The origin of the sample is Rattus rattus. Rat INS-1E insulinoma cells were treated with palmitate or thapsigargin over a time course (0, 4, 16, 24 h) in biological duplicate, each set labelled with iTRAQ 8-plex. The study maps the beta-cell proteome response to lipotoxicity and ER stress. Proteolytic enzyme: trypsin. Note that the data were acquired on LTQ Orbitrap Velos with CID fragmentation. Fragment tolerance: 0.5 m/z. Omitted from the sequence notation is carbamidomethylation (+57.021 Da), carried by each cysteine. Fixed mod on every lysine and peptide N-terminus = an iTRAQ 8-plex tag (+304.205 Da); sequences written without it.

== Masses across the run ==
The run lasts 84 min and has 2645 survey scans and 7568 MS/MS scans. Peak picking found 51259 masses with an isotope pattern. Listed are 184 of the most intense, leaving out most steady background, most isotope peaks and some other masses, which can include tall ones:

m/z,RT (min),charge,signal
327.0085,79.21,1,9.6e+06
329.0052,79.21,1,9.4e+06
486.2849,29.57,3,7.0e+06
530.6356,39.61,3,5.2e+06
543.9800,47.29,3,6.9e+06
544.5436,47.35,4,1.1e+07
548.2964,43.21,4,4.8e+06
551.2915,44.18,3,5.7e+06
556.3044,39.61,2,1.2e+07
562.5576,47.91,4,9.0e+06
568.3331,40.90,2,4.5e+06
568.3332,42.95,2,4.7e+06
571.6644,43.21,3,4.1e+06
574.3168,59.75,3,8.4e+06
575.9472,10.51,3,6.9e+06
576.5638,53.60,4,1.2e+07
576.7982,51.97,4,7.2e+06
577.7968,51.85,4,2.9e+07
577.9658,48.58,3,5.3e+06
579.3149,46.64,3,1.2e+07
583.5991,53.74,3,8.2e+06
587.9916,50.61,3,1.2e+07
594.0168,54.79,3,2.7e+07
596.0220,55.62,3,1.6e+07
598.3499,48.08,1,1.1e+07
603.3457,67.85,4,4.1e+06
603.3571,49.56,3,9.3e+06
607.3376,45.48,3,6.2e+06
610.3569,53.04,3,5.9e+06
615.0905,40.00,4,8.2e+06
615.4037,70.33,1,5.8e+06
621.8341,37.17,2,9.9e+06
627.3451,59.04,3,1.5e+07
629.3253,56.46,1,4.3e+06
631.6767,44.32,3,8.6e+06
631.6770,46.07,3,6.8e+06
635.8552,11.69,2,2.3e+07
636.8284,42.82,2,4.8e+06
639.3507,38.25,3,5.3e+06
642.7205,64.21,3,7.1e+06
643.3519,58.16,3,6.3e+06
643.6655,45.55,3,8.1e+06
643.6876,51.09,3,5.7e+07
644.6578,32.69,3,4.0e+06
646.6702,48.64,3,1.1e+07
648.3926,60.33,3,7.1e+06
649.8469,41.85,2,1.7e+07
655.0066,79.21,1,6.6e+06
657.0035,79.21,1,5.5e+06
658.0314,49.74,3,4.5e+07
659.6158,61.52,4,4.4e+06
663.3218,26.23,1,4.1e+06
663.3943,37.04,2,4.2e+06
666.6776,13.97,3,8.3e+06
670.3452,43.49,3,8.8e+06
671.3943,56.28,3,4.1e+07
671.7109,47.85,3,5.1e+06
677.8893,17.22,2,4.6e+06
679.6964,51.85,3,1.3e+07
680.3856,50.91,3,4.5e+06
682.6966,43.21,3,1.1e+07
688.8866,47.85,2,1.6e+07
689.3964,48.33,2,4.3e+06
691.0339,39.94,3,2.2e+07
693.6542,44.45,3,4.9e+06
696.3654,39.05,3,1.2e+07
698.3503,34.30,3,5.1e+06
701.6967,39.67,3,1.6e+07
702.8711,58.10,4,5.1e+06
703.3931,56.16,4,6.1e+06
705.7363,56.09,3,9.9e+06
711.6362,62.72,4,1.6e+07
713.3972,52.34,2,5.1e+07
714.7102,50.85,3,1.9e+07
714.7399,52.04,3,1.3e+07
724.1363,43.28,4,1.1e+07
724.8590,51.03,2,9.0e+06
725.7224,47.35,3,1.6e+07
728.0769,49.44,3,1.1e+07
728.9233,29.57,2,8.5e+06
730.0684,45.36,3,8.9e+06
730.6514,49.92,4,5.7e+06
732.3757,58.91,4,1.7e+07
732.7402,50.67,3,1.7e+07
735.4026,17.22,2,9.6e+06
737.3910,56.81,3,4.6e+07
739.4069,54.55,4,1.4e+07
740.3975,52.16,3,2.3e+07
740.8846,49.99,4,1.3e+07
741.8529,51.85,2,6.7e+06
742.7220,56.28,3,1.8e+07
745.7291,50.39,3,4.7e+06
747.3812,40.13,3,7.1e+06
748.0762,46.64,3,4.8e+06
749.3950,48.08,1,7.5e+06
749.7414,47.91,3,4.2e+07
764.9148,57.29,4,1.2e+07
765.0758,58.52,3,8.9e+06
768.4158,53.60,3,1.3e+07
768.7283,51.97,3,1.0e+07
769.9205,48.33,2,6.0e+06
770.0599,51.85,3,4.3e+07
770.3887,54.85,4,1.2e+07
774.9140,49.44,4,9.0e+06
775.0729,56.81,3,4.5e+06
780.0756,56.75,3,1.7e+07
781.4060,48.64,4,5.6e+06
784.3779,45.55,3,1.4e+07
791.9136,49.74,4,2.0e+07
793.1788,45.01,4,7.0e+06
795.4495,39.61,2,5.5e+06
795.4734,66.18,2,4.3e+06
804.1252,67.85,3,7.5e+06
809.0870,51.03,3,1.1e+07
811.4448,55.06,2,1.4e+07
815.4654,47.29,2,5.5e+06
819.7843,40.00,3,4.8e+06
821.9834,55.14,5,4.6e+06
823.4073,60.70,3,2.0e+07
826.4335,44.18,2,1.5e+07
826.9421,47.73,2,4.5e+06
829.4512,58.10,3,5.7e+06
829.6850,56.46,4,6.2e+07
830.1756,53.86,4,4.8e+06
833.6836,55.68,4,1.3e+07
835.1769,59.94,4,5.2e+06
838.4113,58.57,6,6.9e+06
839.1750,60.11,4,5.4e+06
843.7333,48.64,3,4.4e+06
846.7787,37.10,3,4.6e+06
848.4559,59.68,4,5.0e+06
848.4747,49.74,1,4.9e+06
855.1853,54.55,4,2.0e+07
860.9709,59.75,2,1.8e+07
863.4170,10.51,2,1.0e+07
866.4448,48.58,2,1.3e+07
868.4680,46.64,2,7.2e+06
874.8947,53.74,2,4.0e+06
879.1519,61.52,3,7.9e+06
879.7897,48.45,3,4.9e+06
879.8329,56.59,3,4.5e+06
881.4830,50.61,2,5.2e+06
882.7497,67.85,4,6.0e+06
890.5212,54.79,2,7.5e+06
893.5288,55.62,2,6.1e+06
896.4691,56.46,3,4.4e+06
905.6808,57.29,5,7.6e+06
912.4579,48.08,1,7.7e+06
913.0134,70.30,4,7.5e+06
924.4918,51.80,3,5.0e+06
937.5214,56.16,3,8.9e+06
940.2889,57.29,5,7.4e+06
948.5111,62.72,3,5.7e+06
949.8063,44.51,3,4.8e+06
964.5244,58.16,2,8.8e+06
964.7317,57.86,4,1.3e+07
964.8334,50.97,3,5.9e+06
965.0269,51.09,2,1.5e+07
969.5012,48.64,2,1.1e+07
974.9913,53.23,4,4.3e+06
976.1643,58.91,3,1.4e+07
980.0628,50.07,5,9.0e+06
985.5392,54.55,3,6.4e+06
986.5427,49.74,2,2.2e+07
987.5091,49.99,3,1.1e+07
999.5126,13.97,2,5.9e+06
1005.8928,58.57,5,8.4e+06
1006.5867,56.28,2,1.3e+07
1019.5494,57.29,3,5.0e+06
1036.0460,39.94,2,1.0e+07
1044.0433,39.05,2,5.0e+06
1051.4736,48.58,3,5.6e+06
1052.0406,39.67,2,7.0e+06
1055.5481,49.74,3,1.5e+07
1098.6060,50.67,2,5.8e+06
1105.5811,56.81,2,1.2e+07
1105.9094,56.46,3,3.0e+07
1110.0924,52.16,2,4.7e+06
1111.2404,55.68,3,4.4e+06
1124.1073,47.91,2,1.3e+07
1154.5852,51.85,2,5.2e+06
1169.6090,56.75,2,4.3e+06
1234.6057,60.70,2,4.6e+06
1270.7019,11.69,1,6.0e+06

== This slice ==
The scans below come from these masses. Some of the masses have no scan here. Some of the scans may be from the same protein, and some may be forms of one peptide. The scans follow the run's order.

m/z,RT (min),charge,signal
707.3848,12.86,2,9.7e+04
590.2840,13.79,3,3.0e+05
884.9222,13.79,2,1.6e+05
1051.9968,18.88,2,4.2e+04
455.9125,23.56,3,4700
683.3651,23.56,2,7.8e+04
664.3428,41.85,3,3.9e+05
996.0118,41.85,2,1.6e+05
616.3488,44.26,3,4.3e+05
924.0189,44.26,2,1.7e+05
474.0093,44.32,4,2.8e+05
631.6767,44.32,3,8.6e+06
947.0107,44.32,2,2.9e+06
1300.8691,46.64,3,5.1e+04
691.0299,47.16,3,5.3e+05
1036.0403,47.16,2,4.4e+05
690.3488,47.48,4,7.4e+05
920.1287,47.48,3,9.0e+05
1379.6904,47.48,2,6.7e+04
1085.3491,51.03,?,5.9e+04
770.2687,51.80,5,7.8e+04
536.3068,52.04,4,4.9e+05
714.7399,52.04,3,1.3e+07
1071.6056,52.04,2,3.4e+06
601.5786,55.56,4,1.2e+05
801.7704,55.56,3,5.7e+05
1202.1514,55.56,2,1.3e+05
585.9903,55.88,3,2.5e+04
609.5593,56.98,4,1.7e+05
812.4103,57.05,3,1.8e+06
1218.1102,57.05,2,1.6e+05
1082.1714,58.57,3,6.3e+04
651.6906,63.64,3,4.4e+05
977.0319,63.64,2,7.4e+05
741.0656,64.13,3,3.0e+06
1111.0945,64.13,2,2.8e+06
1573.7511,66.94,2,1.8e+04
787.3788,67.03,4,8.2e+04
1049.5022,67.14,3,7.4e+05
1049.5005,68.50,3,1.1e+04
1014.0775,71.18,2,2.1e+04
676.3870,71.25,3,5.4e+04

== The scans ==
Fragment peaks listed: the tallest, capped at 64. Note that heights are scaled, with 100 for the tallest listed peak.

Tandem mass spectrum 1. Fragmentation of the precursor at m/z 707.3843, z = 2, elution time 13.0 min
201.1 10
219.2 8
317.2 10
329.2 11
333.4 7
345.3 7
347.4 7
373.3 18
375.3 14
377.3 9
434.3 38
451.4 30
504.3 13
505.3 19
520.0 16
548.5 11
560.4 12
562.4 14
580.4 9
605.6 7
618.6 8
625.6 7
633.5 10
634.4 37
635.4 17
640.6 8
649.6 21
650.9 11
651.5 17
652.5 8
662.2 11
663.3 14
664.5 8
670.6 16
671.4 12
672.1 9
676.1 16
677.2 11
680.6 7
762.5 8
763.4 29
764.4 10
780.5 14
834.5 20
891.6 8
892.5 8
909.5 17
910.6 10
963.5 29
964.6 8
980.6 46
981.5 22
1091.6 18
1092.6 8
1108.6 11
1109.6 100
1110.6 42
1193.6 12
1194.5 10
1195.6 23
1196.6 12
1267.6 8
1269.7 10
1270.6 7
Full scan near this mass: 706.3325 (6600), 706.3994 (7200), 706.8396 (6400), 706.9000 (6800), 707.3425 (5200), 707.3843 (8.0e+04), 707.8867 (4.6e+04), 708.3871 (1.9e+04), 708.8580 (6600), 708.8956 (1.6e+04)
Assigned peaks: y1 +K (451.4), y2 +E (580.4), y3 +A (651.5), y4 +E (780.5), y5 +E (909.5), y6 +A (980.6), b1 +E (434.3), b2 +A (505.3), b3 +E (634.4), b4 +E (763.4), b5 +A (834.5), b6 +E (963.5), y2-H2O (562.4), y4-H2O (762.5), b3 13C (635.4), y3 13C (652.5), b4 13C (764.4), y5 13C (910.6), b6 13C (964.6), y6 13C (981.5)
Plausible peptides: {"EAEEAEK": "99%"}
Protein: RWD domain-containing protein 1 (Rwdd1, Q99ND9, Rattus norvegicus)

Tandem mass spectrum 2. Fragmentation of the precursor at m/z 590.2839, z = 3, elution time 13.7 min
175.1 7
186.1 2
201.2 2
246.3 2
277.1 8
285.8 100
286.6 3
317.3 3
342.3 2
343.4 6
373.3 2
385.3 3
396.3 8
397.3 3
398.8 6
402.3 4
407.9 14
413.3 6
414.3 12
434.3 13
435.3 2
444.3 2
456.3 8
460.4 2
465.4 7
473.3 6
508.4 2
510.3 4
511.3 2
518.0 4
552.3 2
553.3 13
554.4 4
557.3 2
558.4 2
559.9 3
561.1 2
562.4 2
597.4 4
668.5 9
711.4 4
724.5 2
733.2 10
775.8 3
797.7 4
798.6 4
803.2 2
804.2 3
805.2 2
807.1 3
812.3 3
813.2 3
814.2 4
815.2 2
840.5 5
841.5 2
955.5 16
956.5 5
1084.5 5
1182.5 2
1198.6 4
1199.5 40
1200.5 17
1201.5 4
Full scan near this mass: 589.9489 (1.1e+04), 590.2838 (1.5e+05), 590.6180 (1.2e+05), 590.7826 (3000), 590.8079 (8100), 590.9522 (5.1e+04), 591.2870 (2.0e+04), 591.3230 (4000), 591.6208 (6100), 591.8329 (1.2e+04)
Assigned peaks: y1 +R (175.1), y3 +AR (402.3), y4 +A (473.3), y5++ +P (285.8), y6++ +D (343.4), y7++ +E (407.9), y8++ +D (465.4), y11++ +YNE (668.5), b1 +E (434.3), b2 +Y (597.4), b3 +N (711.4), b4 +E (840.5), b5 +D (955.5), b6 +E (1084.5), b7 +D (1199.5), y5-H2O (552.3), y5-NH3 (553.3), b7-NH3 (1182.5), b1 13C (435.3), y5-NH3 13C (554.4), b4 13C (841.5), b5 13C (956.5), b7 13C (1200.5)
Plausible peptides: {"EYNEDEDPAARR": "99%"}
Protein: Protein Red (Ik, Q66HG8, Rattus norvegicus)

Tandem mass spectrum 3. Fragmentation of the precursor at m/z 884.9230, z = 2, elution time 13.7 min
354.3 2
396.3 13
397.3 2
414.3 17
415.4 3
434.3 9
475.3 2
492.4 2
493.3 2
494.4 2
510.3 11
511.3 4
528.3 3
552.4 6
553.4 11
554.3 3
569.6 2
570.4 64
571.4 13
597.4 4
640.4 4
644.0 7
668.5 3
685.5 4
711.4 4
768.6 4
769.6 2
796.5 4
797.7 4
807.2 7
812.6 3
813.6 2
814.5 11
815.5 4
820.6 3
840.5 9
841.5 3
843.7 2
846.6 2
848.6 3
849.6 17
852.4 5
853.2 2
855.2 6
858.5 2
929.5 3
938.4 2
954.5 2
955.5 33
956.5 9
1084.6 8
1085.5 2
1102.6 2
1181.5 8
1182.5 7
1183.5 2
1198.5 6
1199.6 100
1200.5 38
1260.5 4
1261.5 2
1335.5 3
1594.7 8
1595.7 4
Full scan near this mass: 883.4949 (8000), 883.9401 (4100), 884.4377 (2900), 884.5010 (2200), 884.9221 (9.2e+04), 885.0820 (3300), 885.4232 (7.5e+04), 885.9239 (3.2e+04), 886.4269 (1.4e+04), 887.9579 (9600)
The same neutral mass as scan 2, in a different charge state and at about the same time. Shared peaks include that scan's b1, b2, b3, b4, b5, b6 and b7.
Assigned peaks: y5 (570.4), y6 +D (685.5), y7 +E (814.5), y8 +D (929.5), y11 +YNE (1335.5), b1 +E (434.3), b2 +Y (597.4), b3 +N (711.4), b4 +E (840.5), b5 +D (955.5), b6 +E (1084.6), b7 +D (1199.6), b11 (1594.7), y5-H2O (552.4), y5-NH3 (553.4), y7-H2O (796.5), b5-NH3 (938.4), b7-H2O (1181.5), a4 (812.6), y5-NH3 13C (554.3), y5 13C (571.4), y7 13C (815.5), b4 13C (841.5), b5 13C (956.5), b6 13C (1085.5), b7 13C (1200.5), b11 13C (1595.7)
Plausible peptides: {"EYNEDEDPAARR": "99%"}
Protein: Protein Red (Ik, Q66HG8, Rattus norvegicus)

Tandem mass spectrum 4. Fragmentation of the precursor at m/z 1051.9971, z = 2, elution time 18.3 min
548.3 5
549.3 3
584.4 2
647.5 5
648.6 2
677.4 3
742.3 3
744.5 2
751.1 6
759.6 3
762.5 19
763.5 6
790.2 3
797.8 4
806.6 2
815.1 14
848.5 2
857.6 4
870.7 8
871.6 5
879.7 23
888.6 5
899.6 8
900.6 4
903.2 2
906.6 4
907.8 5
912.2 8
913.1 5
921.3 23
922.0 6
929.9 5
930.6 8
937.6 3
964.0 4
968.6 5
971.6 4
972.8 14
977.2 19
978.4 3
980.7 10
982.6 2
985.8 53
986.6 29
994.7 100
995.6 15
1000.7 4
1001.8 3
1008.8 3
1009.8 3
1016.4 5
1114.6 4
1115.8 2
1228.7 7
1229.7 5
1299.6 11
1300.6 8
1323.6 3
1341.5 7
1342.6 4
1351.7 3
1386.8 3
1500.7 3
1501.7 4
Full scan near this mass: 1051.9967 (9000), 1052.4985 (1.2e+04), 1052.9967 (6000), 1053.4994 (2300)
Assigned peaks: y12 (1341.5), b3 +SGV (548.3), b4 +V (647.5), b5 +D (762.5), b6 +H (899.6), b7 +T (1000.7), b8 +N (1114.6), b9 +N (1228.7), b10 +A (1299.6), b11 +S (1386.8), b12 +N (1500.7), b13++ +Q (815.1), b14++ +E (879.7), b16++ +TE (994.7), y12-H2O (1323.6), b5-H2O (744.5), b7-H2O (982.6), b4 13C (648.6), b5 13C (763.5), b6 13C (900.6), b7 13C (1001.8), b8 13C (1115.8), b9 13C (1229.7), b10 13C (1300.6), y12 13C (1342.6)
Plausible peptides: {"SGVVDHTNNASNQETEP": "99%"}
Protein: DNA helicase B (Helb, D4AAN8, Rattus norvegicus)

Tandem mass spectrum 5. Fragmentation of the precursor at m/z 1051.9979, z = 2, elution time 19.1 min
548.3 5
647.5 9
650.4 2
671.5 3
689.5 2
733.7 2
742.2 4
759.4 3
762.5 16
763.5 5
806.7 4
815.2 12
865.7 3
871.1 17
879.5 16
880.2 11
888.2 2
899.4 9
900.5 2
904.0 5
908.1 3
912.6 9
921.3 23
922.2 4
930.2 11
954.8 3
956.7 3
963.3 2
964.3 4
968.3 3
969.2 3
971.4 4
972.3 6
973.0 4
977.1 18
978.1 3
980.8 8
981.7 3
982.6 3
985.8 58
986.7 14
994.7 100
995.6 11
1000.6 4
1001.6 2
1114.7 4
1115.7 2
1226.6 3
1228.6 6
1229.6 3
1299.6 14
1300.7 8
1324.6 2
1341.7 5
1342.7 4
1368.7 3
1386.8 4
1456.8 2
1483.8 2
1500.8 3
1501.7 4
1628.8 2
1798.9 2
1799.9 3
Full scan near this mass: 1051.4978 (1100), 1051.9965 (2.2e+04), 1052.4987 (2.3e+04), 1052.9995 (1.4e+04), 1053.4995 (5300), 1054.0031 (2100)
Same precursor as scan 4. Recurring here: scan 4's b9, b10, b11, b12, b13++, b14++, b16++ and y12.
Assigned peaks: y12 (1341.7), y12++ (671.5), y13 +D (1456.8), b3 +SGV (548.3), b4 +V (647.5), b5 +D (762.5), b6 +H (899.4), b7 +T (1000.6), b8 +N (1114.7), b9 +N (1228.6), b10 +A (1299.6), b11 +S (1386.8), b12 +N (1500.8), b13 +Q (1628.8), b13++ (815.2), b14++ +E (879.5), b15++ +T (930.2), b16++ +E (994.7), y9-H2O (971.4), y12-NH3 (1324.6), b11-H2O (1368.7), b12-NH3 (1483.8), b5 13C (763.5), b6 13C (900.5), b7 13C (1001.6), b8 13C (1115.7), b9 13C (1229.6), b10 13C (1300.7), y12 13C (1342.7)
Plausible peptides: {"SGVVDHTNNASNQETEP": "99%"}
Protein: DNA helicase B (Helb, D4AAN8, Rattus norvegicus)

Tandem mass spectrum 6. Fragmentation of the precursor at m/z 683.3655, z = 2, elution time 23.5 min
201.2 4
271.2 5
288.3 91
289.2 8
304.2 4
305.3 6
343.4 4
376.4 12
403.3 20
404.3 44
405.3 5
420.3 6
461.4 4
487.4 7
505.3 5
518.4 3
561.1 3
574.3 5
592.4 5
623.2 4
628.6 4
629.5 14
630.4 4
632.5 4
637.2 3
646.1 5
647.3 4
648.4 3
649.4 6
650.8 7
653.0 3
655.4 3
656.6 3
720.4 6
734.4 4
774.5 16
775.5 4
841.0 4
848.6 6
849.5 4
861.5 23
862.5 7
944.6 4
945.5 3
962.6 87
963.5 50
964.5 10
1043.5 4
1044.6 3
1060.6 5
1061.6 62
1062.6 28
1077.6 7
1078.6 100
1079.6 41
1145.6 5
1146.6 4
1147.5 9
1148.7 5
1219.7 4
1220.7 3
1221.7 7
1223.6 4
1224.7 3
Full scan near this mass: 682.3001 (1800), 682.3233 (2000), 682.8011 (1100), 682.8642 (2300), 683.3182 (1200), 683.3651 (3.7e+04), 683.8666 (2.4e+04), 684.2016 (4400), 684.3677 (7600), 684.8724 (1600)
Assigned peaks: y2 +LR (288.3), y3 +D (403.3), y4 +D (518.4), y7 +GAQ (774.5), y8 +S (861.5), y9 +T (962.6), b1 +V (404.3), b2 +T (505.3), b3 +S (592.4), b4 +G (649.4), b5 +A (720.4), b6 +Q (848.6), b8 +DD (1078.6), y2-NH3 (271.2), y5-NH3 (629.5), y9-H2O (944.6), b2-H2O (487.4), b3-H2O (574.3), b8-H2O (1060.6), b8-NH3 (1061.6), a1 (376.4), b1 13C (405.3), y5-NH3 13C (630.4), y7 13C (775.5), b6 13C (849.5), y8 13C (862.5), b8-NH3 13C (1062.6), b8 13C (1079.6)
Plausible peptides: {"VTSGAQDDLR": "99%"}
Protein: Mitochondrial inner membrane m-AAA protease component paraplegin (Spg7, Q7TT47, Rattus norvegicus)

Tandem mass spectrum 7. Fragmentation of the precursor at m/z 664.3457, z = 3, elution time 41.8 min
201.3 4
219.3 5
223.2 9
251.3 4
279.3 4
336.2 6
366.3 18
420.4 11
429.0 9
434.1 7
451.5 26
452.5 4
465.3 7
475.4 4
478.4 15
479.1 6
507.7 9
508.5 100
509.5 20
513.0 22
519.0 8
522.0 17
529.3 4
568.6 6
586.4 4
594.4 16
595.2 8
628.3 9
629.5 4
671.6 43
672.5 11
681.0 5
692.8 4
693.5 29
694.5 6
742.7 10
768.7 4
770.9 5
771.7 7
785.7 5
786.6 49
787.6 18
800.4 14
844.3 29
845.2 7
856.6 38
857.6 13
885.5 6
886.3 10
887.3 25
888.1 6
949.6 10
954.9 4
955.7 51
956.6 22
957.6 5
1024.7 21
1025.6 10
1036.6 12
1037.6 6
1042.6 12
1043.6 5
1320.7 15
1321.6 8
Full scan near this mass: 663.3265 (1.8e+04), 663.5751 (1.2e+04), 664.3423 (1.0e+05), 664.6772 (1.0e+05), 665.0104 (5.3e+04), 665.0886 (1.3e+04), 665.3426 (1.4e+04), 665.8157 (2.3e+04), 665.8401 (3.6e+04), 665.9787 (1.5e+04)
Assigned peaks: y1 +K (451.5), y2 +G (508.5), y3 +Y (671.6), y3++ (336.2), y4 +D (786.6), y5 +Y (949.6), y5++ (475.4), y6 +S (1036.6), y6++ (519.0), y7++ +V (568.6), y11++ (800.4), b3 +SSD (594.4), b4 +V (693.5), b5 +Y (856.6), b5++ (429.0), b6 +V (955.7), b6++ (478.4), b7 +S (1042.6), b7++ (522.0), b9 +YD (1320.7), b10++ +Y (742.7), b11++ +G (770.9), b7-H2O (1024.7), b7-H2O++ (513.0), y1 13C (452.5), y2 13C (509.5), y3 13C (672.5), b4 13C (694.5), y4 13C (787.6), b5 13C (857.6), b6 13C (956.6), b7-H2O 13C (1025.6), y6 13C (1037.6), b7 13C (1043.6), b9 13C (1321.6)
Plausible peptides: {"SSDVYVSYDYGK": "99%"}
Protein: Sortilin-related receptor (Sorl1, P0DSP1, Rattus norvegicus)

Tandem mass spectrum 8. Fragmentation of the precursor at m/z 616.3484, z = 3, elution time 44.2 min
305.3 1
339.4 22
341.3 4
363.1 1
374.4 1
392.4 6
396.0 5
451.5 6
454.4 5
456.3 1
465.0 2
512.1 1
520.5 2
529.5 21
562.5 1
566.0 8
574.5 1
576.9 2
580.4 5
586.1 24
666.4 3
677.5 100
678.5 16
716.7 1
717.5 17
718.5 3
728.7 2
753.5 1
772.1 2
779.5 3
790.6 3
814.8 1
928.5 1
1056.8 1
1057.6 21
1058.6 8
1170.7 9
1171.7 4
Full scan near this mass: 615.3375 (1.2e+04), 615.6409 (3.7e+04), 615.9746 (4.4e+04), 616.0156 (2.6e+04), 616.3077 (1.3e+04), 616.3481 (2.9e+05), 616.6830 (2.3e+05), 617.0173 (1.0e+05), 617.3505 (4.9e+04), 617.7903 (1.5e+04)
Assigned peaks: y1 +K (451.5), y2 +E (580.4), y3 +P (677.5), y3++ (339.4), y4 +L (790.6), y4++ (396.0), y8++ (566.0), b1 +S (392.4), b4 +PLD (717.5), b8 (1057.6), b8++ (529.5), b9 +L (1170.7), b9++ (586.1), b8-H2O++ (520.5), y3 13C (678.5), b4 13C (718.5), b8 13C (1058.6), b9 13C (1171.7)
Plausible peptides: {"SPLDPGGELPEK": "99%"}
Protein: Calmodulin-regulated spectrin-associated protein 1 (Camsap1, D3Z8E6, Rattus norvegicus)

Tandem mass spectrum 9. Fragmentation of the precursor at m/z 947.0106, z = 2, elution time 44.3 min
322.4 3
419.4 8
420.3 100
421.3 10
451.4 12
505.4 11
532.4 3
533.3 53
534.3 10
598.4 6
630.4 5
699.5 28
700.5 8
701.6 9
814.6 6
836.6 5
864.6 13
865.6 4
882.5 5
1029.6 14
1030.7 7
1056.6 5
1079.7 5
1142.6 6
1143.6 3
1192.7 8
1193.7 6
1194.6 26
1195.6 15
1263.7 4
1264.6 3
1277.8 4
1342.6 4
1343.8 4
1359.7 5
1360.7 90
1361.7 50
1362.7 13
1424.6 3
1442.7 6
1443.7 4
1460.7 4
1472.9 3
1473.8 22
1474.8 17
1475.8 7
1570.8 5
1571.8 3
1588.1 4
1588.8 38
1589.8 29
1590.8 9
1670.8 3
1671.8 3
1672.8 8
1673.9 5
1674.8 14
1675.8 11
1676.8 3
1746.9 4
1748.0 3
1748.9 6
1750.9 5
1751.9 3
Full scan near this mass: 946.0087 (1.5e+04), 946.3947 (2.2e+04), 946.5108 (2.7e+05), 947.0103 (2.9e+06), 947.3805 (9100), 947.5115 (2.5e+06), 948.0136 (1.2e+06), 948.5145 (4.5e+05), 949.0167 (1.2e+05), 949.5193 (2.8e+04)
Assigned peaks: y1 +K (451.4), y2 +F (598.4), y3 +T (699.5), y4 +D (814.6), y6 +SQ (1029.6), y7 +Y (1192.7), y8 +A (1263.7), y9 +P (1360.7), y10 +I (1473.8), b1 +D (420.3), b2 +I (533.3), b3 +P (630.4), b4 +A (701.6), b5 +Y (864.6), b7 +SQ (1079.7), b8 +D (1194.6), b10 +TF (1442.7), b9-H2O (1277.8), a2 (505.4), a5 (836.6), b1 13C (421.3), b2 13C (534.3), y3 13C (700.5), b5 13C (865.6), y6 13C (1030.7), y7 13C (1193.7), b8 13C (1195.6), y8 13C (1264.6), y9 13C (1361.7), b10 13C (1443.7), y10 13C (1474.8)
Plausible peptides: {"DIPAYSQDTFK": "99%"}
Protein: Dolichyl-diphosphooligosaccharide--protein glycosyltransferase subunit 1 (Rpn1, P07153, Rattus norvegicus)

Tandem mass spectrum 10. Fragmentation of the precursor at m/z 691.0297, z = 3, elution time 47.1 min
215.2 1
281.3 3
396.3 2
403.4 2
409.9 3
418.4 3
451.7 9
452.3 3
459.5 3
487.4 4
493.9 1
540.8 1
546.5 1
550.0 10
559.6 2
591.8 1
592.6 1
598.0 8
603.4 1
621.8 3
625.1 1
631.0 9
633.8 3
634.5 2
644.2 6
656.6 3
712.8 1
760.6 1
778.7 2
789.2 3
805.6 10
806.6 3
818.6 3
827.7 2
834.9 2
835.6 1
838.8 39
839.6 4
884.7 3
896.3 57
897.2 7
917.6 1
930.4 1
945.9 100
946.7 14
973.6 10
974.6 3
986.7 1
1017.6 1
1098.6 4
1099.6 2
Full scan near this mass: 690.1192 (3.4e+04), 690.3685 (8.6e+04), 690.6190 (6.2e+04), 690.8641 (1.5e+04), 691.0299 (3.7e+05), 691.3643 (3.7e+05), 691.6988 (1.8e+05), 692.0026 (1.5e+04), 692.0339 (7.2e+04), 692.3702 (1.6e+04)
Assigned peaks: y2 +VY (281.3), y3 +D (396.3), y9 (1098.6), y9++ (550.0), y11++ +PA (633.8), b1 +L (418.4), b5 (805.6), b6++ +P (451.7), b7 +A (973.6), b10++ +PLQ (656.6), b12++ +HQ (789.2), b13++ +V (838.8), b14++ +D (896.3), b15++ +V (945.9), y15-H2O++ (818.6), b6-H2O (884.7), b5 13C (806.6), b7 13C (974.6), y9 13C (1099.6)
Plausible peptides: {"LGQSDPAPLQHQVDVY": "99%"}
Protein: Transketolase (Tkt, P50137, Rattus norvegicus)

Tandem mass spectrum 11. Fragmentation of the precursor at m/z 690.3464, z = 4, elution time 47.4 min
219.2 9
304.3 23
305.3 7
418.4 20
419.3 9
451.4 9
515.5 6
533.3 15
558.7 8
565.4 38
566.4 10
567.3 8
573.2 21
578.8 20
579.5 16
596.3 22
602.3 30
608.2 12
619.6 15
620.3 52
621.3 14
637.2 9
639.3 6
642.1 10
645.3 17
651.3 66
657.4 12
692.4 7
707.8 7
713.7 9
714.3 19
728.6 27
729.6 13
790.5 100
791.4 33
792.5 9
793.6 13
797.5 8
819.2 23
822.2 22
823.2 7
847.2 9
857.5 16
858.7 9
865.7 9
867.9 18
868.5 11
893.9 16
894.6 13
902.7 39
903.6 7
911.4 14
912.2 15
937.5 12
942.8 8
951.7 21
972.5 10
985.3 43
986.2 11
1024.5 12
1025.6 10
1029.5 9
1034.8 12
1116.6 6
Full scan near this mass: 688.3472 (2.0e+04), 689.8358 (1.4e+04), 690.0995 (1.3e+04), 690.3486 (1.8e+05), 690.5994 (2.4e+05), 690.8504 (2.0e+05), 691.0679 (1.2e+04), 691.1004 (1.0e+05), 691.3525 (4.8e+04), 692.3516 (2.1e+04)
Assigned peaks: y2 +ER (304.3), y4 +ND (533.3), y5 +S (620.3), y7 +VA (790.5), y8 +F (937.5), y9 +S (1024.5), y11++ +EK (793.6), y12++ +G (822.2), y13++ +S (865.7), y14++ +G (893.9), y15++ +D (951.7), b1 +L (418.4), b2 +F (565.4), b4 +YE (857.5), b5 +D (972.5), b6 +G (1029.5), b7 +S (1116.6), b10++ +GEK (867.9), b11++ +S (911.4), b12++ +F (985.3), b13++ +V (1034.8), y5-H2O (602.3), b11-H2O++ (902.7), b2 13C (566.4), y5 13C (621.3), y7 13C (791.4), b4 13C (858.7)
Plausible peptides: {"LFYEDGSGEKSFVASNDER": "99%"}
Protein: Plexin-B2 (Plxnb2, A6K7K6, Rattus norvegicus)

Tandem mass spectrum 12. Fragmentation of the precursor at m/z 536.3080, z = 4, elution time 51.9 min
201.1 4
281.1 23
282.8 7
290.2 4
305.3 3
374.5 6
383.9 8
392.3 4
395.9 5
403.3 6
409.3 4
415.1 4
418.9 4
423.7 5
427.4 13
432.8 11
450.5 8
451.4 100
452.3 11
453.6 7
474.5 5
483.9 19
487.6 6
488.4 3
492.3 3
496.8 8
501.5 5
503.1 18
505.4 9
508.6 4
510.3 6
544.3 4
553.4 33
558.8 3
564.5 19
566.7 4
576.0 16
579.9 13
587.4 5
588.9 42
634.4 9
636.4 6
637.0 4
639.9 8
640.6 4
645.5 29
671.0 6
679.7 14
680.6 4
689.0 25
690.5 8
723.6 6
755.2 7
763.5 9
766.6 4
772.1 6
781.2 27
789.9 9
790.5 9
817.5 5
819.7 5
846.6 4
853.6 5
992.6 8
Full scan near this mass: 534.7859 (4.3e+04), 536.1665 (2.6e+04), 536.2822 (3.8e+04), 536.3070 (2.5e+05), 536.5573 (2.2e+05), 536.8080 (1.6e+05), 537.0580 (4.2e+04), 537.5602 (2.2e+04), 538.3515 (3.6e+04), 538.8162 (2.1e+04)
Assigned peaks: y1 +K (451.4), y2 +L (564.5), y2++ (282.8), y4 +SD (766.6), y5 +S (853.6), y5++ (427.4), y6++ +L (483.9), y8++ +LA (576.0), y9++ +Q (639.9), y10++ +T (690.5), y11++ +E (755.2), y12++ +E (819.7), b1 +S (392.3), b2 +L (505.4), b3 +E (634.4), b4 +E (763.5), b5++ +T (432.8), b6 +Q (992.6), b7++ +L (553.4), b8++ +A (588.9), b9++ +L (645.5), b10++ +S (689.0), b12++ +SD (789.9), b8-H2O++ (579.9), b12-H2O++ (781.2), y1 13C (452.3)
Plausible peptides: {"SLEETQLALSSDLK": "99%"}
Protein: Cytoskeleton-associated protein 4 (Ckap4, D3ZH41, Rattus norvegicus)

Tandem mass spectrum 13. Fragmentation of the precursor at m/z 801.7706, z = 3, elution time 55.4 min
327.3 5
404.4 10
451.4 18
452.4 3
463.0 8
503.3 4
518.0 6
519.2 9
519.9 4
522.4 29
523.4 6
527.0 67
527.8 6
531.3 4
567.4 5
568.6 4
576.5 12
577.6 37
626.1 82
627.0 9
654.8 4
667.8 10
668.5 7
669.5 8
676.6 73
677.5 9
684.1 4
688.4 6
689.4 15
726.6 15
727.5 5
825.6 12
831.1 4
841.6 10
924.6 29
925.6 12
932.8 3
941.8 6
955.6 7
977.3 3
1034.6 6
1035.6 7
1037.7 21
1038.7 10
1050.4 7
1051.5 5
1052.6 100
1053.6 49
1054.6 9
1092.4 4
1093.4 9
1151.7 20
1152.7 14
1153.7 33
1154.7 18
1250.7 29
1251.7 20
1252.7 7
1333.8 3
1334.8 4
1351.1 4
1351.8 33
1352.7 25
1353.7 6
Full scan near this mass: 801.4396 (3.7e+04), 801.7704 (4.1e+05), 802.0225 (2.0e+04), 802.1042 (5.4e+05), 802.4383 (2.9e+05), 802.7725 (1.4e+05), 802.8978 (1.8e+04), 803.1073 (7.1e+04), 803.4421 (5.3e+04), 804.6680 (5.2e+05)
Assigned peaks: y1 +K (451.4), y2 +A (522.4), y3 +F (669.5), y4 +G (726.6), y5 +D (841.6), y6 +N (955.6), y7 +P (1052.6), y7++ (527.0), y8 +T (1153.7), y8++ (577.6), y10++ +NV (684.1), b1 +V (404.4), b2 +Y (567.4), b4 +EE (825.6), b5 +V (924.6), b5++ (463.0), b6 +L (1037.7), b7 +N (1151.7), b7++ (576.5), b8 +V (1250.7), b8++ (626.1), b9 +T (1351.8), b9++ (676.6), b14++ (941.8), y7-H2O (1034.6), y7-NH3 (1035.6), b9-H2O (1333.8), b9-NH3 (1334.8), y1 13C (452.4), y2 13C (523.4), y4 13C (727.5), b5 13C (925.6), b6 13C (1038.7), y7 13C (1053.6), b7 13C (1152.7), y8 13C (1154.7), b8 13C (1251.7), b9 13C (1352.7)
Plausible peptides: {"VYEEVLNVTPNDGFAK": "99%"}
Protein: Aspartate-beta-hydroxylase (Asph, A0ABK0M848, Rattus norvegicus)

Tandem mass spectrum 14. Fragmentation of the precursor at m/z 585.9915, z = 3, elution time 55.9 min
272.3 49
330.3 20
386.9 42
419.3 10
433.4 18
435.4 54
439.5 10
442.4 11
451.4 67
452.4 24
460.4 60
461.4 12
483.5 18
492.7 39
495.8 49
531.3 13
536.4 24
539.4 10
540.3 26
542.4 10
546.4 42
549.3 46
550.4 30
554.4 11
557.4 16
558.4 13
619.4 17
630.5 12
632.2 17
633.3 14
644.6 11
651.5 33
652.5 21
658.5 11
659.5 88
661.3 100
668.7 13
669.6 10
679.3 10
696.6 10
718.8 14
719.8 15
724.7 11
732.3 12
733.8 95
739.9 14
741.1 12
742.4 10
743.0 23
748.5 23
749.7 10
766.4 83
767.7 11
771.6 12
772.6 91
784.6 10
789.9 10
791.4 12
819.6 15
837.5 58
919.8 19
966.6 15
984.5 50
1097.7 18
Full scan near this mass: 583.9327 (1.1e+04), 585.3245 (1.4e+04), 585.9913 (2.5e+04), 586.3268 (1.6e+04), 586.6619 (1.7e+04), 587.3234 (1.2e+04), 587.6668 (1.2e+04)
Assigned peaks: y2 +PR (272.3), y3 +Y (435.4), y4 +T (536.4), y5 +D (651.5), y6 +D (766.4), y7 +A (837.5), y7++ (419.3), y8 +F (984.5), y8++ (492.7), y9 +I (1097.7), y9++ (549.3), b1 +Q (433.4), b2 +L (546.4), b3 +I (659.5), b4 +I (772.6), b5 +F (919.8), b6++ +A (495.8), b9++ +DDT (661.3), b10++ +Y (743.0), y8-H2O (966.6)
Plausible peptides: {"QLIIFADDTYPR": "99%"}
Protein: Splicing factor 3B subunit 3 (Sf3b3, E9PT66, Rattus norvegicus)

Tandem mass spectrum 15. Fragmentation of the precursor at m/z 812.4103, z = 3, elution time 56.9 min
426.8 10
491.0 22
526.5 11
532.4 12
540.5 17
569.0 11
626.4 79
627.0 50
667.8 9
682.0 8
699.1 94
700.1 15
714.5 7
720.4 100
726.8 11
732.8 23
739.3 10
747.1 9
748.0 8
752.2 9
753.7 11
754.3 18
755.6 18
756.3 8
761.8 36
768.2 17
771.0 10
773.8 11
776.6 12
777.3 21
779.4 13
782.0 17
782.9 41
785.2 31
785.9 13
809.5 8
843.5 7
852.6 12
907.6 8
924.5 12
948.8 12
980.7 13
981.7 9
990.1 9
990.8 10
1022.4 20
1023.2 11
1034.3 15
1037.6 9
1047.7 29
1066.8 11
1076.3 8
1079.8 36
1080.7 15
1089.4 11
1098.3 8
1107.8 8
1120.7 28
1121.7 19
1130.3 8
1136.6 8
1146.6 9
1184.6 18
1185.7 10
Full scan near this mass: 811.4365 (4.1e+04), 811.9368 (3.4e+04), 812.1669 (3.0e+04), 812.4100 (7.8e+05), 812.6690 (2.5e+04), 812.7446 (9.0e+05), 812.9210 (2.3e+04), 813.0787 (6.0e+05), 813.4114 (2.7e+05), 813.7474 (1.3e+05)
Assigned peaks: y7 (809.5), y8 +D (924.5), y9 +I (1037.6), y10 +M[Oxidation] (1184.6), b4 (852.6), b5 +Q (980.7), b5++ (491.0), b7 +VG (1136.6), b7++ (569.0), b8++ +D (626.4), b10++ +M[Oxidation]I (756.3), b13++ +DRL (948.8), b14++ +F (1022.4), b15+++ +D (720.4), b16++ +T (1130.3), b17+++ +S (782.9), y5 or b6++ (540.5), b6 or b15++ (1079.8), b5 13C (981.7), y10 13C (1185.7)
Plausible peptides: {"YRVEQVGDM[Oxidation]IDRLFDTSA": "99%"}
Protein: Exocyst complex component 7 (Exoc7, O54922, Rattus norvegicus)

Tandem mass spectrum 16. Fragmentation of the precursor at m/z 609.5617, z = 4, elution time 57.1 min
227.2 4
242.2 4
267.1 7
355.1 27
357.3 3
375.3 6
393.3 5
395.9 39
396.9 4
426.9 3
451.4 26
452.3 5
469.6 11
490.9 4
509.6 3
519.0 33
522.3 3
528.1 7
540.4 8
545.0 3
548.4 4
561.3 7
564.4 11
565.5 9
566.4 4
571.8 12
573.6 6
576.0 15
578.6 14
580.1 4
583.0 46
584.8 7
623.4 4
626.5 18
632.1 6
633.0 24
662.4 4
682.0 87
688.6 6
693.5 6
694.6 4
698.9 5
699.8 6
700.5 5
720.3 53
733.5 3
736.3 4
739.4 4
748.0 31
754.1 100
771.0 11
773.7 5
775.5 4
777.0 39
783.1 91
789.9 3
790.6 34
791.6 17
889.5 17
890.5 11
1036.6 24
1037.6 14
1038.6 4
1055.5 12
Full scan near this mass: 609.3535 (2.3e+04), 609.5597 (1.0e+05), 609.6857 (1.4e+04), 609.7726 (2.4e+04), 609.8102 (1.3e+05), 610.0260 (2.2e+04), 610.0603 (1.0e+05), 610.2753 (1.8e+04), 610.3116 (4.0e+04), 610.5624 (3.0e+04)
The same neutral mass as scan 15, in a different charge state and at about the same time. The peaks in common include scan 15's b5++, b8++, b15+++ and b17+++.
Assigned peaks: y4 (393.3), y9++ (519.0), b5++ (490.9), b8++ +VGD (626.5), b13+++ (633.0), b14+++ +F (682.0), b15+++ +D (720.3), b16+++ +T (754.1), b17+++ +S (783.1), y5-H2O (522.3)
Plausible peptides: {"YRVEQVGDM[Oxidation]IDRLFDTSA": "95%"}
Protein: Exocyst complex component 7 (Exoc7, O54922, Rattus norvegicus)

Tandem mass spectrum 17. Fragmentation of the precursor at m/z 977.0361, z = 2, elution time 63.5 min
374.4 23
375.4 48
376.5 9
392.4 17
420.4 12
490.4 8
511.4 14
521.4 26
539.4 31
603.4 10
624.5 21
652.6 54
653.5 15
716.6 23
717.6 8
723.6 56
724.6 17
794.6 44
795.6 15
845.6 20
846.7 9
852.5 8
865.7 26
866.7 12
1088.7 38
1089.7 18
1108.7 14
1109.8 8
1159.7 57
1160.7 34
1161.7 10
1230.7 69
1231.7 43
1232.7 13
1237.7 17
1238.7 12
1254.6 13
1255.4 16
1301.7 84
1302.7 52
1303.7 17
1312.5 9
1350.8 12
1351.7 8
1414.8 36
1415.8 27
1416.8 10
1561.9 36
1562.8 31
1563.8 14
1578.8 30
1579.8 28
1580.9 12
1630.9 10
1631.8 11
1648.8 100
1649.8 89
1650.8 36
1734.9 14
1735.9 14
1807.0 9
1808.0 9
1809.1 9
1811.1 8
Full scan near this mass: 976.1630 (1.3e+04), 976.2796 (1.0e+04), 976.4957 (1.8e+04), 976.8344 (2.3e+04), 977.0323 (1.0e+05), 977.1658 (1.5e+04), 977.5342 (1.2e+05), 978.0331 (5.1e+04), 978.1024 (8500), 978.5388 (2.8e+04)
Assigned peaks: y3 +SLR (375.4), y4 +D (490.4), y5 +L (603.4), y6 +I (716.6), y7 +E (845.6), y9 +NE (1088.7), y10 +A (1159.7), y11 +A (1230.7), y12 +A (1301.7), y13 +L (1414.8), y14 +F (1561.9), b1 +S (392.4), b2 +F (539.4), b3 +L (652.6), b4 +A (723.6), b5 +A (794.6), b6 +A (865.7), b8 +NE (1108.7), b9 +E (1237.7), b10 +I (1350.8), b12 +LD (1578.8), b2-H2O (521.4), a2 (511.4), a3 (624.5), y3 13C (376.5), b3 13C (653.5), y6 13C (717.6), b4 13C (724.6), b5 13C (795.6), y7 13C (846.7), b6 13C (866.7), y9 13C (1089.7), b8 13C (1109.8), y10 13C (1160.7), y11 13C (1231.7), b9 13C (1238.7), y12 13C (1302.7), b10 13C (1351.7), y13 13C (1415.8), y14 13C (1562.8), b12 13C (1579.8)
Plausible peptides: {"SFLAAANEEILDSLR": "99%"}
Protein: Bromodomain PHD finger transcription factor (Bptf, A0A8I5ZVH2, Rattus norvegicus)

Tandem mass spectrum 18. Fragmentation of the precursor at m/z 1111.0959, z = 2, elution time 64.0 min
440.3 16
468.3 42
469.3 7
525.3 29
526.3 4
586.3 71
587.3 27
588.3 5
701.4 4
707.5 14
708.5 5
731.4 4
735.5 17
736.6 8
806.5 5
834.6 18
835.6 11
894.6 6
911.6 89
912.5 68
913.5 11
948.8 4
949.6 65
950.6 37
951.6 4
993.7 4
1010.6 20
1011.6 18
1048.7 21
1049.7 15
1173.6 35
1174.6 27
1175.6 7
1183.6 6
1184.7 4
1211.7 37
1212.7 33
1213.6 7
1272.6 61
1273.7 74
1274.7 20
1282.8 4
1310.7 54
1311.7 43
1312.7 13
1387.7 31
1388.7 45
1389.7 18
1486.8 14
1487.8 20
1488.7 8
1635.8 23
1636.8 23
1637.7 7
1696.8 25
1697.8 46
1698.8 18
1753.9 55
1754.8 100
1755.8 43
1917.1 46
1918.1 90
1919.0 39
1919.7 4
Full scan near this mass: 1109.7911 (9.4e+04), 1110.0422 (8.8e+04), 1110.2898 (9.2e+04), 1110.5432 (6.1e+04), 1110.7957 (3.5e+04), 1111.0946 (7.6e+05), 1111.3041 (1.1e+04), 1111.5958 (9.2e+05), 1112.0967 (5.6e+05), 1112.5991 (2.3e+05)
Assigned peaks: y4 (586.3), y5 +D (701.4), y7 +PL (911.6), y8 +V (1010.6), y9 +Y (1173.6), y10 +V (1272.6), y11 +D (1387.7), y12 +V (1486.8), y14 +PI (1696.8), y15 +G (1753.9), b1 +Y (468.3), b2 +G (525.3), b4 +PI (735.5), b5 +V (834.6), b6 +D (949.6), b7 +V (1048.7), b8 +Y (1211.7), b9 +V (1310.7), b12 +PLD (1635.8), y7-NH3 (894.6), a1 (440.3), a4 (707.5), a5 (806.5), a8 (1183.6), a9 (1282.8), b1 13C (469.3), b2 13C (526.3), b4 13C (736.6), b5 13C (835.6), b6 13C (950.6), b7 13C (1049.7), y9 13C (1174.6), b8 13C (1212.7), b9 13C (1311.7), b12 13C (1636.8)
Plausible peptides: {"YGPIVDVYVPLDFYTR": "99%"}
Protein: Serine and arginine rich splicing factor 10 (Srsf10, A0A8I6A795, Rattus norvegicus)

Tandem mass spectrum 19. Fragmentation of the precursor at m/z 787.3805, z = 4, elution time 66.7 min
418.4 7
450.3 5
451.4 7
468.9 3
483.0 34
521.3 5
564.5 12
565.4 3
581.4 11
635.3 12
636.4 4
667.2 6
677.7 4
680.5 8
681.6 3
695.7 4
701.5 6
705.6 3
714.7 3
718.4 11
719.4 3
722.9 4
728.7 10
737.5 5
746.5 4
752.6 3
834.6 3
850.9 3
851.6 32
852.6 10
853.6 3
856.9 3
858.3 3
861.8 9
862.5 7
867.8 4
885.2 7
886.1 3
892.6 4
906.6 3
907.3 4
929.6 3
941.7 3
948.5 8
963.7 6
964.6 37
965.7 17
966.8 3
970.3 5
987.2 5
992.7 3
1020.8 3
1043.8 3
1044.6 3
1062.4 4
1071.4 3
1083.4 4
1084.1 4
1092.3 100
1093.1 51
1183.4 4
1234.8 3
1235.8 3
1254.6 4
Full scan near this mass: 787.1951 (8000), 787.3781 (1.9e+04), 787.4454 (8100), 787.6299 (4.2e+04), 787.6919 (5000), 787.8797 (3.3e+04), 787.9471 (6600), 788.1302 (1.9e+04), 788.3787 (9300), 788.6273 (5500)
Assigned peaks: y3 +QM[Oxidation]R (450.3), y4 +A (521.3), y5 +N (635.3), y7 +FF (929.6), y18++ (1092.3), b1 +L (418.4), b2 +Y (581.4), b3 +V (680.5), b4 +G (737.5), b5 +N (851.6), b6 +I (964.6), b6++ (483.0), y5 13C (636.4), b3 13C (681.6), b5 13C (852.6), b6 13C (965.7)
Plausible peptides: {"LYVGNIPFGITEEAM[Dioxidation]MDFFNAQM[Oxidation]R": "45%", "LYVGNIPFGITEEAMM[Dioxidation]DFFNAQM[Oxidation]R": "40%"}
Protein: Splicing factor U2AF subunit (U2af2, F2Z3T9, Rattus norvegicus)

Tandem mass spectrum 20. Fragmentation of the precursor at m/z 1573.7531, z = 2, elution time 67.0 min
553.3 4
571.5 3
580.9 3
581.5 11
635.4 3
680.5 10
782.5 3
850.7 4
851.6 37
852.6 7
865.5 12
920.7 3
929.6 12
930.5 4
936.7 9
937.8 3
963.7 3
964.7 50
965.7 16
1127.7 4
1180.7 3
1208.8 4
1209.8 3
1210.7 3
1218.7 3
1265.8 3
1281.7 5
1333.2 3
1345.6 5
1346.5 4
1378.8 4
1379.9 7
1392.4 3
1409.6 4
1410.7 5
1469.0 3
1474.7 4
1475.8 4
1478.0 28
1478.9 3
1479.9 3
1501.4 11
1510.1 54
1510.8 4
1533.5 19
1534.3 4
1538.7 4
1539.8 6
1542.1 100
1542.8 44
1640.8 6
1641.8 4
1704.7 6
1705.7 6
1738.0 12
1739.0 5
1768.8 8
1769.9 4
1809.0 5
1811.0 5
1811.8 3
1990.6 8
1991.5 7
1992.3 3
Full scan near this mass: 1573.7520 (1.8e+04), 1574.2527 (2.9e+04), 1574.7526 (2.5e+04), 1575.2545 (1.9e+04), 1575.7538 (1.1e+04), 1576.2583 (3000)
Assigned peaks: y5 (635.4), y6 +F (782.5), y7 +F (929.6), y11 (1409.6), y12 +E (1538.7), y14 +TE (1768.8), b2 +LY (581.5), b3 +V (680.5), b5 +GN (851.6), b6 +I (964.7), b8 +PF (1208.8), b9 +G (1265.8), b10 +I (1378.8), b11 +T (1479.9), b13 +EE (1738.0), b14 +A (1809.0), a6 (936.7), a8 (1180.7), b5 13C (852.6), y7 13C (930.5), b6 13C (965.7), b8 13C (1209.8), b13 13C (1739.0), y14 13C (1769.9)
Plausible peptides: {"LYVGNIPFGITEEAMM[Dioxidation]DFFNAQM[Oxidation]R": "50%", "LYVGNIPFGITEEAM[Dioxidation]MDFFNAQM[Oxidation]R": "40%"}
Protein: Splicing factor U2AF subunit (U2af2, F2Z3T9, Rattus norvegicus)

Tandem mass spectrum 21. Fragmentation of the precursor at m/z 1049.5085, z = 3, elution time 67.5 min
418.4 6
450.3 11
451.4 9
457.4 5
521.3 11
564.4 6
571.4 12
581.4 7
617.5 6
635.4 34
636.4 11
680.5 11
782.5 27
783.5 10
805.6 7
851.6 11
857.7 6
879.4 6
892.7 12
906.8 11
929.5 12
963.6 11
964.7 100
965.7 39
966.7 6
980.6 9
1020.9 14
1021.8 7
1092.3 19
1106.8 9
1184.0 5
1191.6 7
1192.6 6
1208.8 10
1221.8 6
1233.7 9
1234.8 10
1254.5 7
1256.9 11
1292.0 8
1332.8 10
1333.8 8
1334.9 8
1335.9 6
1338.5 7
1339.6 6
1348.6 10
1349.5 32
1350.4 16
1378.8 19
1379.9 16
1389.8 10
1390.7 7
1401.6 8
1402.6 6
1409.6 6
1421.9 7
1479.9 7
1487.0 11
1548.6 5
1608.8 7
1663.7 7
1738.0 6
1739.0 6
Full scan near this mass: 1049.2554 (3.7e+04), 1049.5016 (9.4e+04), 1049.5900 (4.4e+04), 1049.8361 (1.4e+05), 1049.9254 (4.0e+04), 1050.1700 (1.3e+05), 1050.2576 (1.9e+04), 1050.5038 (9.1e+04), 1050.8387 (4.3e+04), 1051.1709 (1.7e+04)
Assigned peaks: y3 +QM[Oxidation]R (450.3), y4 +A (521.3), y5 +N (635.4), y6 +F (782.5), y7 +F (929.5), y10 +M[Dioxidation]MD (1338.5), y11 +A (1409.6), y18++ (1092.3), b1 +L (418.4), b2 +Y (581.4), b3 +V (680.5), b5 +GN (851.6), b6 +I (964.7), b8 +PF (1208.8), b10 +GI (1378.8), b11 +T (1479.9), b12 +E (1608.8), b13 +E (1738.0), b19++ (1256.9), b21++ +NA (1349.5), b23++ +QM[Oxidation] (1487.0), y5 13C (636.4), y6 13C (783.5), b6 13C (965.7), y10 13C (1339.6), b10 13C (1379.9), b13 13C (1739.0)
Plausible peptides: {"LYVGNIPFGITEEAM[Dioxidation]MDFFNAQM[Oxidation]R": "45%", "LYVGNIPFGITEEAMM[Dioxidation]DFFNAQM[Oxidation]R": "45%"}
Protein: Splicing factor U2AF subunit (U2af2, F2Z3T9, Rattus norvegicus)

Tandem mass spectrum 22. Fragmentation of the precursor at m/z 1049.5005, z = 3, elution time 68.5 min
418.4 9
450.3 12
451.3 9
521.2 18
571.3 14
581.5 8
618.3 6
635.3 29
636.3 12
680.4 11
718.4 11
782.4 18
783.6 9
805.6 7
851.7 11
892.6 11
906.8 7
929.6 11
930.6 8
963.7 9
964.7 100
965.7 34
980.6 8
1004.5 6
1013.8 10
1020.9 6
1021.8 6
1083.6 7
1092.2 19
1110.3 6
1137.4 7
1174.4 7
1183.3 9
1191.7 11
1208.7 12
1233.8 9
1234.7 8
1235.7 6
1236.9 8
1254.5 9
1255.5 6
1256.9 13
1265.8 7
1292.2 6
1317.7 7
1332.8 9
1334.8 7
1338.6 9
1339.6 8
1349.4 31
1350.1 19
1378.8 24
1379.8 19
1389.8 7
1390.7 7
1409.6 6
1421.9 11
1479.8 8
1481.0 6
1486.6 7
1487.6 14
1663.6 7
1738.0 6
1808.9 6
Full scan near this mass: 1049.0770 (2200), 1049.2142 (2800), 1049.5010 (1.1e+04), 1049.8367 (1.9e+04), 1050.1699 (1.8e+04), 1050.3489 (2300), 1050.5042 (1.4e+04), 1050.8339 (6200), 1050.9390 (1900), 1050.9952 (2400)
Assigned peaks: y3 +QM[Oxidation]R (450.3), y4 +A (521.2), y5 +N (635.3), y6 +F (782.4), y7 +F (929.6), y10 +MM[Dioxidation]D (1338.6), y11 +A (1409.6), y18++ (1092.2), b1 +L (418.4), b2 +Y (581.5), b3 +V (680.4), b5 +GN (851.7), b6 +I (964.7), b8 +PF (1208.7), b9 +G (1265.8), b10 +I (1378.8), b11 +T (1479.8), b13 +EE (1738.0), b14 +A (1808.9), b18++ (1183.3), b19++ +F (1256.9), b21++ +NA (1349.4), y5-NH3 (618.3), b8-NH3 (1191.7), y5 13C (636.3), y6 13C (783.6), y7 13C (930.6), b6 13C (965.7), y10 13C (1339.6), b10 13C (1379.8), b11 13C (1481.0)
Plausible peptides: {"LYVGNIPFGITEEAMM[Dioxidation]DFFNAQM[Oxidation]R": "50%", "LYVGNIPFGITEEAM[Dioxidation]MDFFNAQM[Oxidation]R": "35%"}
Protein: Splicing factor U2AF subunit (U2af2, F2Z3T9, Rattus norvegicus)

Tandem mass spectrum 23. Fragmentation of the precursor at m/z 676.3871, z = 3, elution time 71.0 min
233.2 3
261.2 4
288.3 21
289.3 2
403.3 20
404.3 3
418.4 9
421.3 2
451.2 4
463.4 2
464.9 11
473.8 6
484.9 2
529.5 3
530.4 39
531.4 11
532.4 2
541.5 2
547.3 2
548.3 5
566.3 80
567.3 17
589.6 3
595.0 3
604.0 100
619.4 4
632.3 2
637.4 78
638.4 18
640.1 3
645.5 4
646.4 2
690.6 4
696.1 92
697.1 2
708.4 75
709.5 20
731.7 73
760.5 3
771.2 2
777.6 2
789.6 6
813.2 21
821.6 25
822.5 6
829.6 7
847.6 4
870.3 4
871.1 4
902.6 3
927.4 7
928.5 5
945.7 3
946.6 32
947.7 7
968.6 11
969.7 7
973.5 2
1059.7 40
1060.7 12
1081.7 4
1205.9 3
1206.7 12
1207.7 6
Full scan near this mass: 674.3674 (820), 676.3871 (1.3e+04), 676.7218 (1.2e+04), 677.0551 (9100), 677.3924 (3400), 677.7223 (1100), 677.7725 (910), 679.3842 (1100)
Assigned peaks: y2 +LR (288.3), y3 +D (403.3), y4 +Y (566.3), y5 +A (637.4), y6 +A (708.4), y7 +L (821.6), y8 +F (968.6), y9 +L (1081.7), y9++ (541.5), b1 +L (418.4), b3 +LN (645.5), b4 +D (760.5), b5 +S (847.6), b6 +V (946.6), b7 +L (1059.7), b7++ (530.4), b8 +F (1206.7), b8++ (604.0), b10++ +LA (696.1), b11++ +A (731.7), b12++ +Y (813.2), y4-H2O (548.3), y5-H2O (619.4), b5-H2O (829.6), b8-H2O++ (595.0), y3 13C (404.3), y4 13C (567.3), y5 13C (638.4), b3 13C (646.4), y6 13C (709.5), y7 13C (822.5), b6 13C (947.7), y8 13C (969.7), b7 13C (1060.7), b8 13C (1207.7)
Plausible peptides: {"LLNDSVLFLAAYDLR": "99%"}
Protein: Tubulin-specific chaperone C (Tbcc, M0R7S2, Rattus norvegicus)

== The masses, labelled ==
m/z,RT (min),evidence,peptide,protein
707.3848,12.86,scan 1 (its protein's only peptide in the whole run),EAEEAEK,Rwdd1 (rests on one peptide)
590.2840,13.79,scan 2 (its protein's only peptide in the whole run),EYNEDEDPAARR,Ik (rests on one peptide)
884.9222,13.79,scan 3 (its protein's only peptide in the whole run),EYNEDEDPAARR,Ik (rests on one peptide)
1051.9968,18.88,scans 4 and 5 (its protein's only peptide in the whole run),SGVVDHTNNASNQETEP,Helb (rests on one peptide)
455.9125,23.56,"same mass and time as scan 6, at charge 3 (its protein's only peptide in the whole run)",VTSGAQDDLR,Spg7 (rests on one peptide)
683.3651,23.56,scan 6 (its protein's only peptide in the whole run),VTSGAQDDLR,Spg7 (rests on one peptide)
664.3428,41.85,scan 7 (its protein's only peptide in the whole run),SSDVYVSYDYGK,Sorl1 (rests on one peptide)
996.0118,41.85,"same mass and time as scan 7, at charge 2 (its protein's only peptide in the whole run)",SSDVYVSYDYGK,Sorl1 (rests on one peptide)
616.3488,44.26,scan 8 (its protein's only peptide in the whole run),SPLDPGGELPEK,Camsap1 (rests on one peptide)
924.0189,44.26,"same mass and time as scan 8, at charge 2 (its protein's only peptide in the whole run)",SPLDPGGELPEK,Camsap1 (rests on one peptide)
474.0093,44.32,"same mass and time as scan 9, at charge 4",DIPAYSQDTFK,Rpn1
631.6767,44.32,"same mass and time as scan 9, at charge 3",DIPAYSQDTFK,Rpn1
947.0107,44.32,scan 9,DIPAYSQDTFK,Rpn1
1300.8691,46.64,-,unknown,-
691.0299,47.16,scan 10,LGQSDPAPLQHQVDVY,Tkt
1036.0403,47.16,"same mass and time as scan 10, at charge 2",LGQSDPAPLQHQVDVY,Tkt
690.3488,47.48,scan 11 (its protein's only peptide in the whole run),LFYEDGSGEKSFVASNDER,Plxnb2 (rests on one peptide)
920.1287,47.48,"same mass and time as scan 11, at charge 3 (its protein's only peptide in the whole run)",LFYEDGSGEKSFVASNDER,Plxnb2 (rests on one peptide)
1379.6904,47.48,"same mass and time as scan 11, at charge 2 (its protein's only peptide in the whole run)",LFYEDGSGEKSFVASNDER,Plxnb2 (rests on one peptide)
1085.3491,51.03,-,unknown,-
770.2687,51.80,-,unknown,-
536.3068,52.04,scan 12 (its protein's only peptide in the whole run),SLEETQLALSSDLK,Ckap4 (rests on one peptide)
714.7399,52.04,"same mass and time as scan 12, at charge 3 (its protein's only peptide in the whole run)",SLEETQLALSSDLK,Ckap4 (rests on one peptide)
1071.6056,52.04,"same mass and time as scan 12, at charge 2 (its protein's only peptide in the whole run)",SLEETQLALSSDLK,Ckap4 (rests on one peptide)
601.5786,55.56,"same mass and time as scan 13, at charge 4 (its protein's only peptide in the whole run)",VYEEVLNVTPNDGFAK,Asph (rests on one peptide)
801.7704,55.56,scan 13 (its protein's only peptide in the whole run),VYEEVLNVTPNDGFAK,Asph (rests on one peptide)
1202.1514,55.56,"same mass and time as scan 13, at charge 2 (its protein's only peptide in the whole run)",VYEEVLNVTPNDGFAK,Asph (rests on one peptide)
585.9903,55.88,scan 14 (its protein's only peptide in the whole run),QLIIFADDTYPR,Sf3b3 (rests on one peptide)
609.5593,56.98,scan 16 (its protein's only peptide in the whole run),YRVEQVGDM[Oxidation]IDRLFDTSA,Exoc7 (rests on one peptide)
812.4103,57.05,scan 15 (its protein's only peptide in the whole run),YRVEQVGDM[Oxidation]IDRLFDTSA,Exoc7 (rests on one peptide)
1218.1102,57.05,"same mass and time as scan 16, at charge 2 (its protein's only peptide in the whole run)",YRVEQVGDM[Oxidation]IDRLFDTSA,Exoc7 (rests on one peptide)
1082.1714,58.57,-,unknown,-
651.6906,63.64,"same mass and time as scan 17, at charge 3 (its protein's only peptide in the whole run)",SFLAAANEEILDSLR,Bptf (rests on one peptide)
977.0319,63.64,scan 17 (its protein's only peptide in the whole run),SFLAAANEEILDSLR,Bptf (rests on one peptide)
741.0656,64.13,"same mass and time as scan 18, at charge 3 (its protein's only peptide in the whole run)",YGPIVDVYVPLDFYTR,Srsf10 (rests on one peptide)
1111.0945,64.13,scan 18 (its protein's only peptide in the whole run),YGPIVDVYVPLDFYTR,Srsf10 (rests on one peptide)
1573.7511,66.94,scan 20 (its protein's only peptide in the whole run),LYVGNIPFGITEEAMM[Dioxidation]DFFNAQM[Oxidation]R (site uncertain),U2af2 (rests on one peptide)
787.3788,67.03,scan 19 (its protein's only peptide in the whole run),LYVGNIPFGITEEAM[Dioxidation]MDFFNAQM[Oxidation]R (site uncertain),U2af2 (rests on one peptide)
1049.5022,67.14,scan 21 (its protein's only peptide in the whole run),LYVGNIPFGITEEAM[Dioxidation]MDFFNAQM[Oxidation]R (site uncertain),U2af2 (rests on one peptide)
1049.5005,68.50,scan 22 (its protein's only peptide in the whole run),LYVGNIPFGITEEAMM[Dioxidation]DFFNAQM[Oxidation]R (site uncertain),U2af2 (rests on one peptide)
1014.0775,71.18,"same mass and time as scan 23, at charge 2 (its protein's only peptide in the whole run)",LLNDSVLFLAAYDLR,Tbcc (rests on one peptide)
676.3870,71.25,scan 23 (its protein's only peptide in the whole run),LLNDSVLFLAAYDLR,Tbcc (rests on one peptide)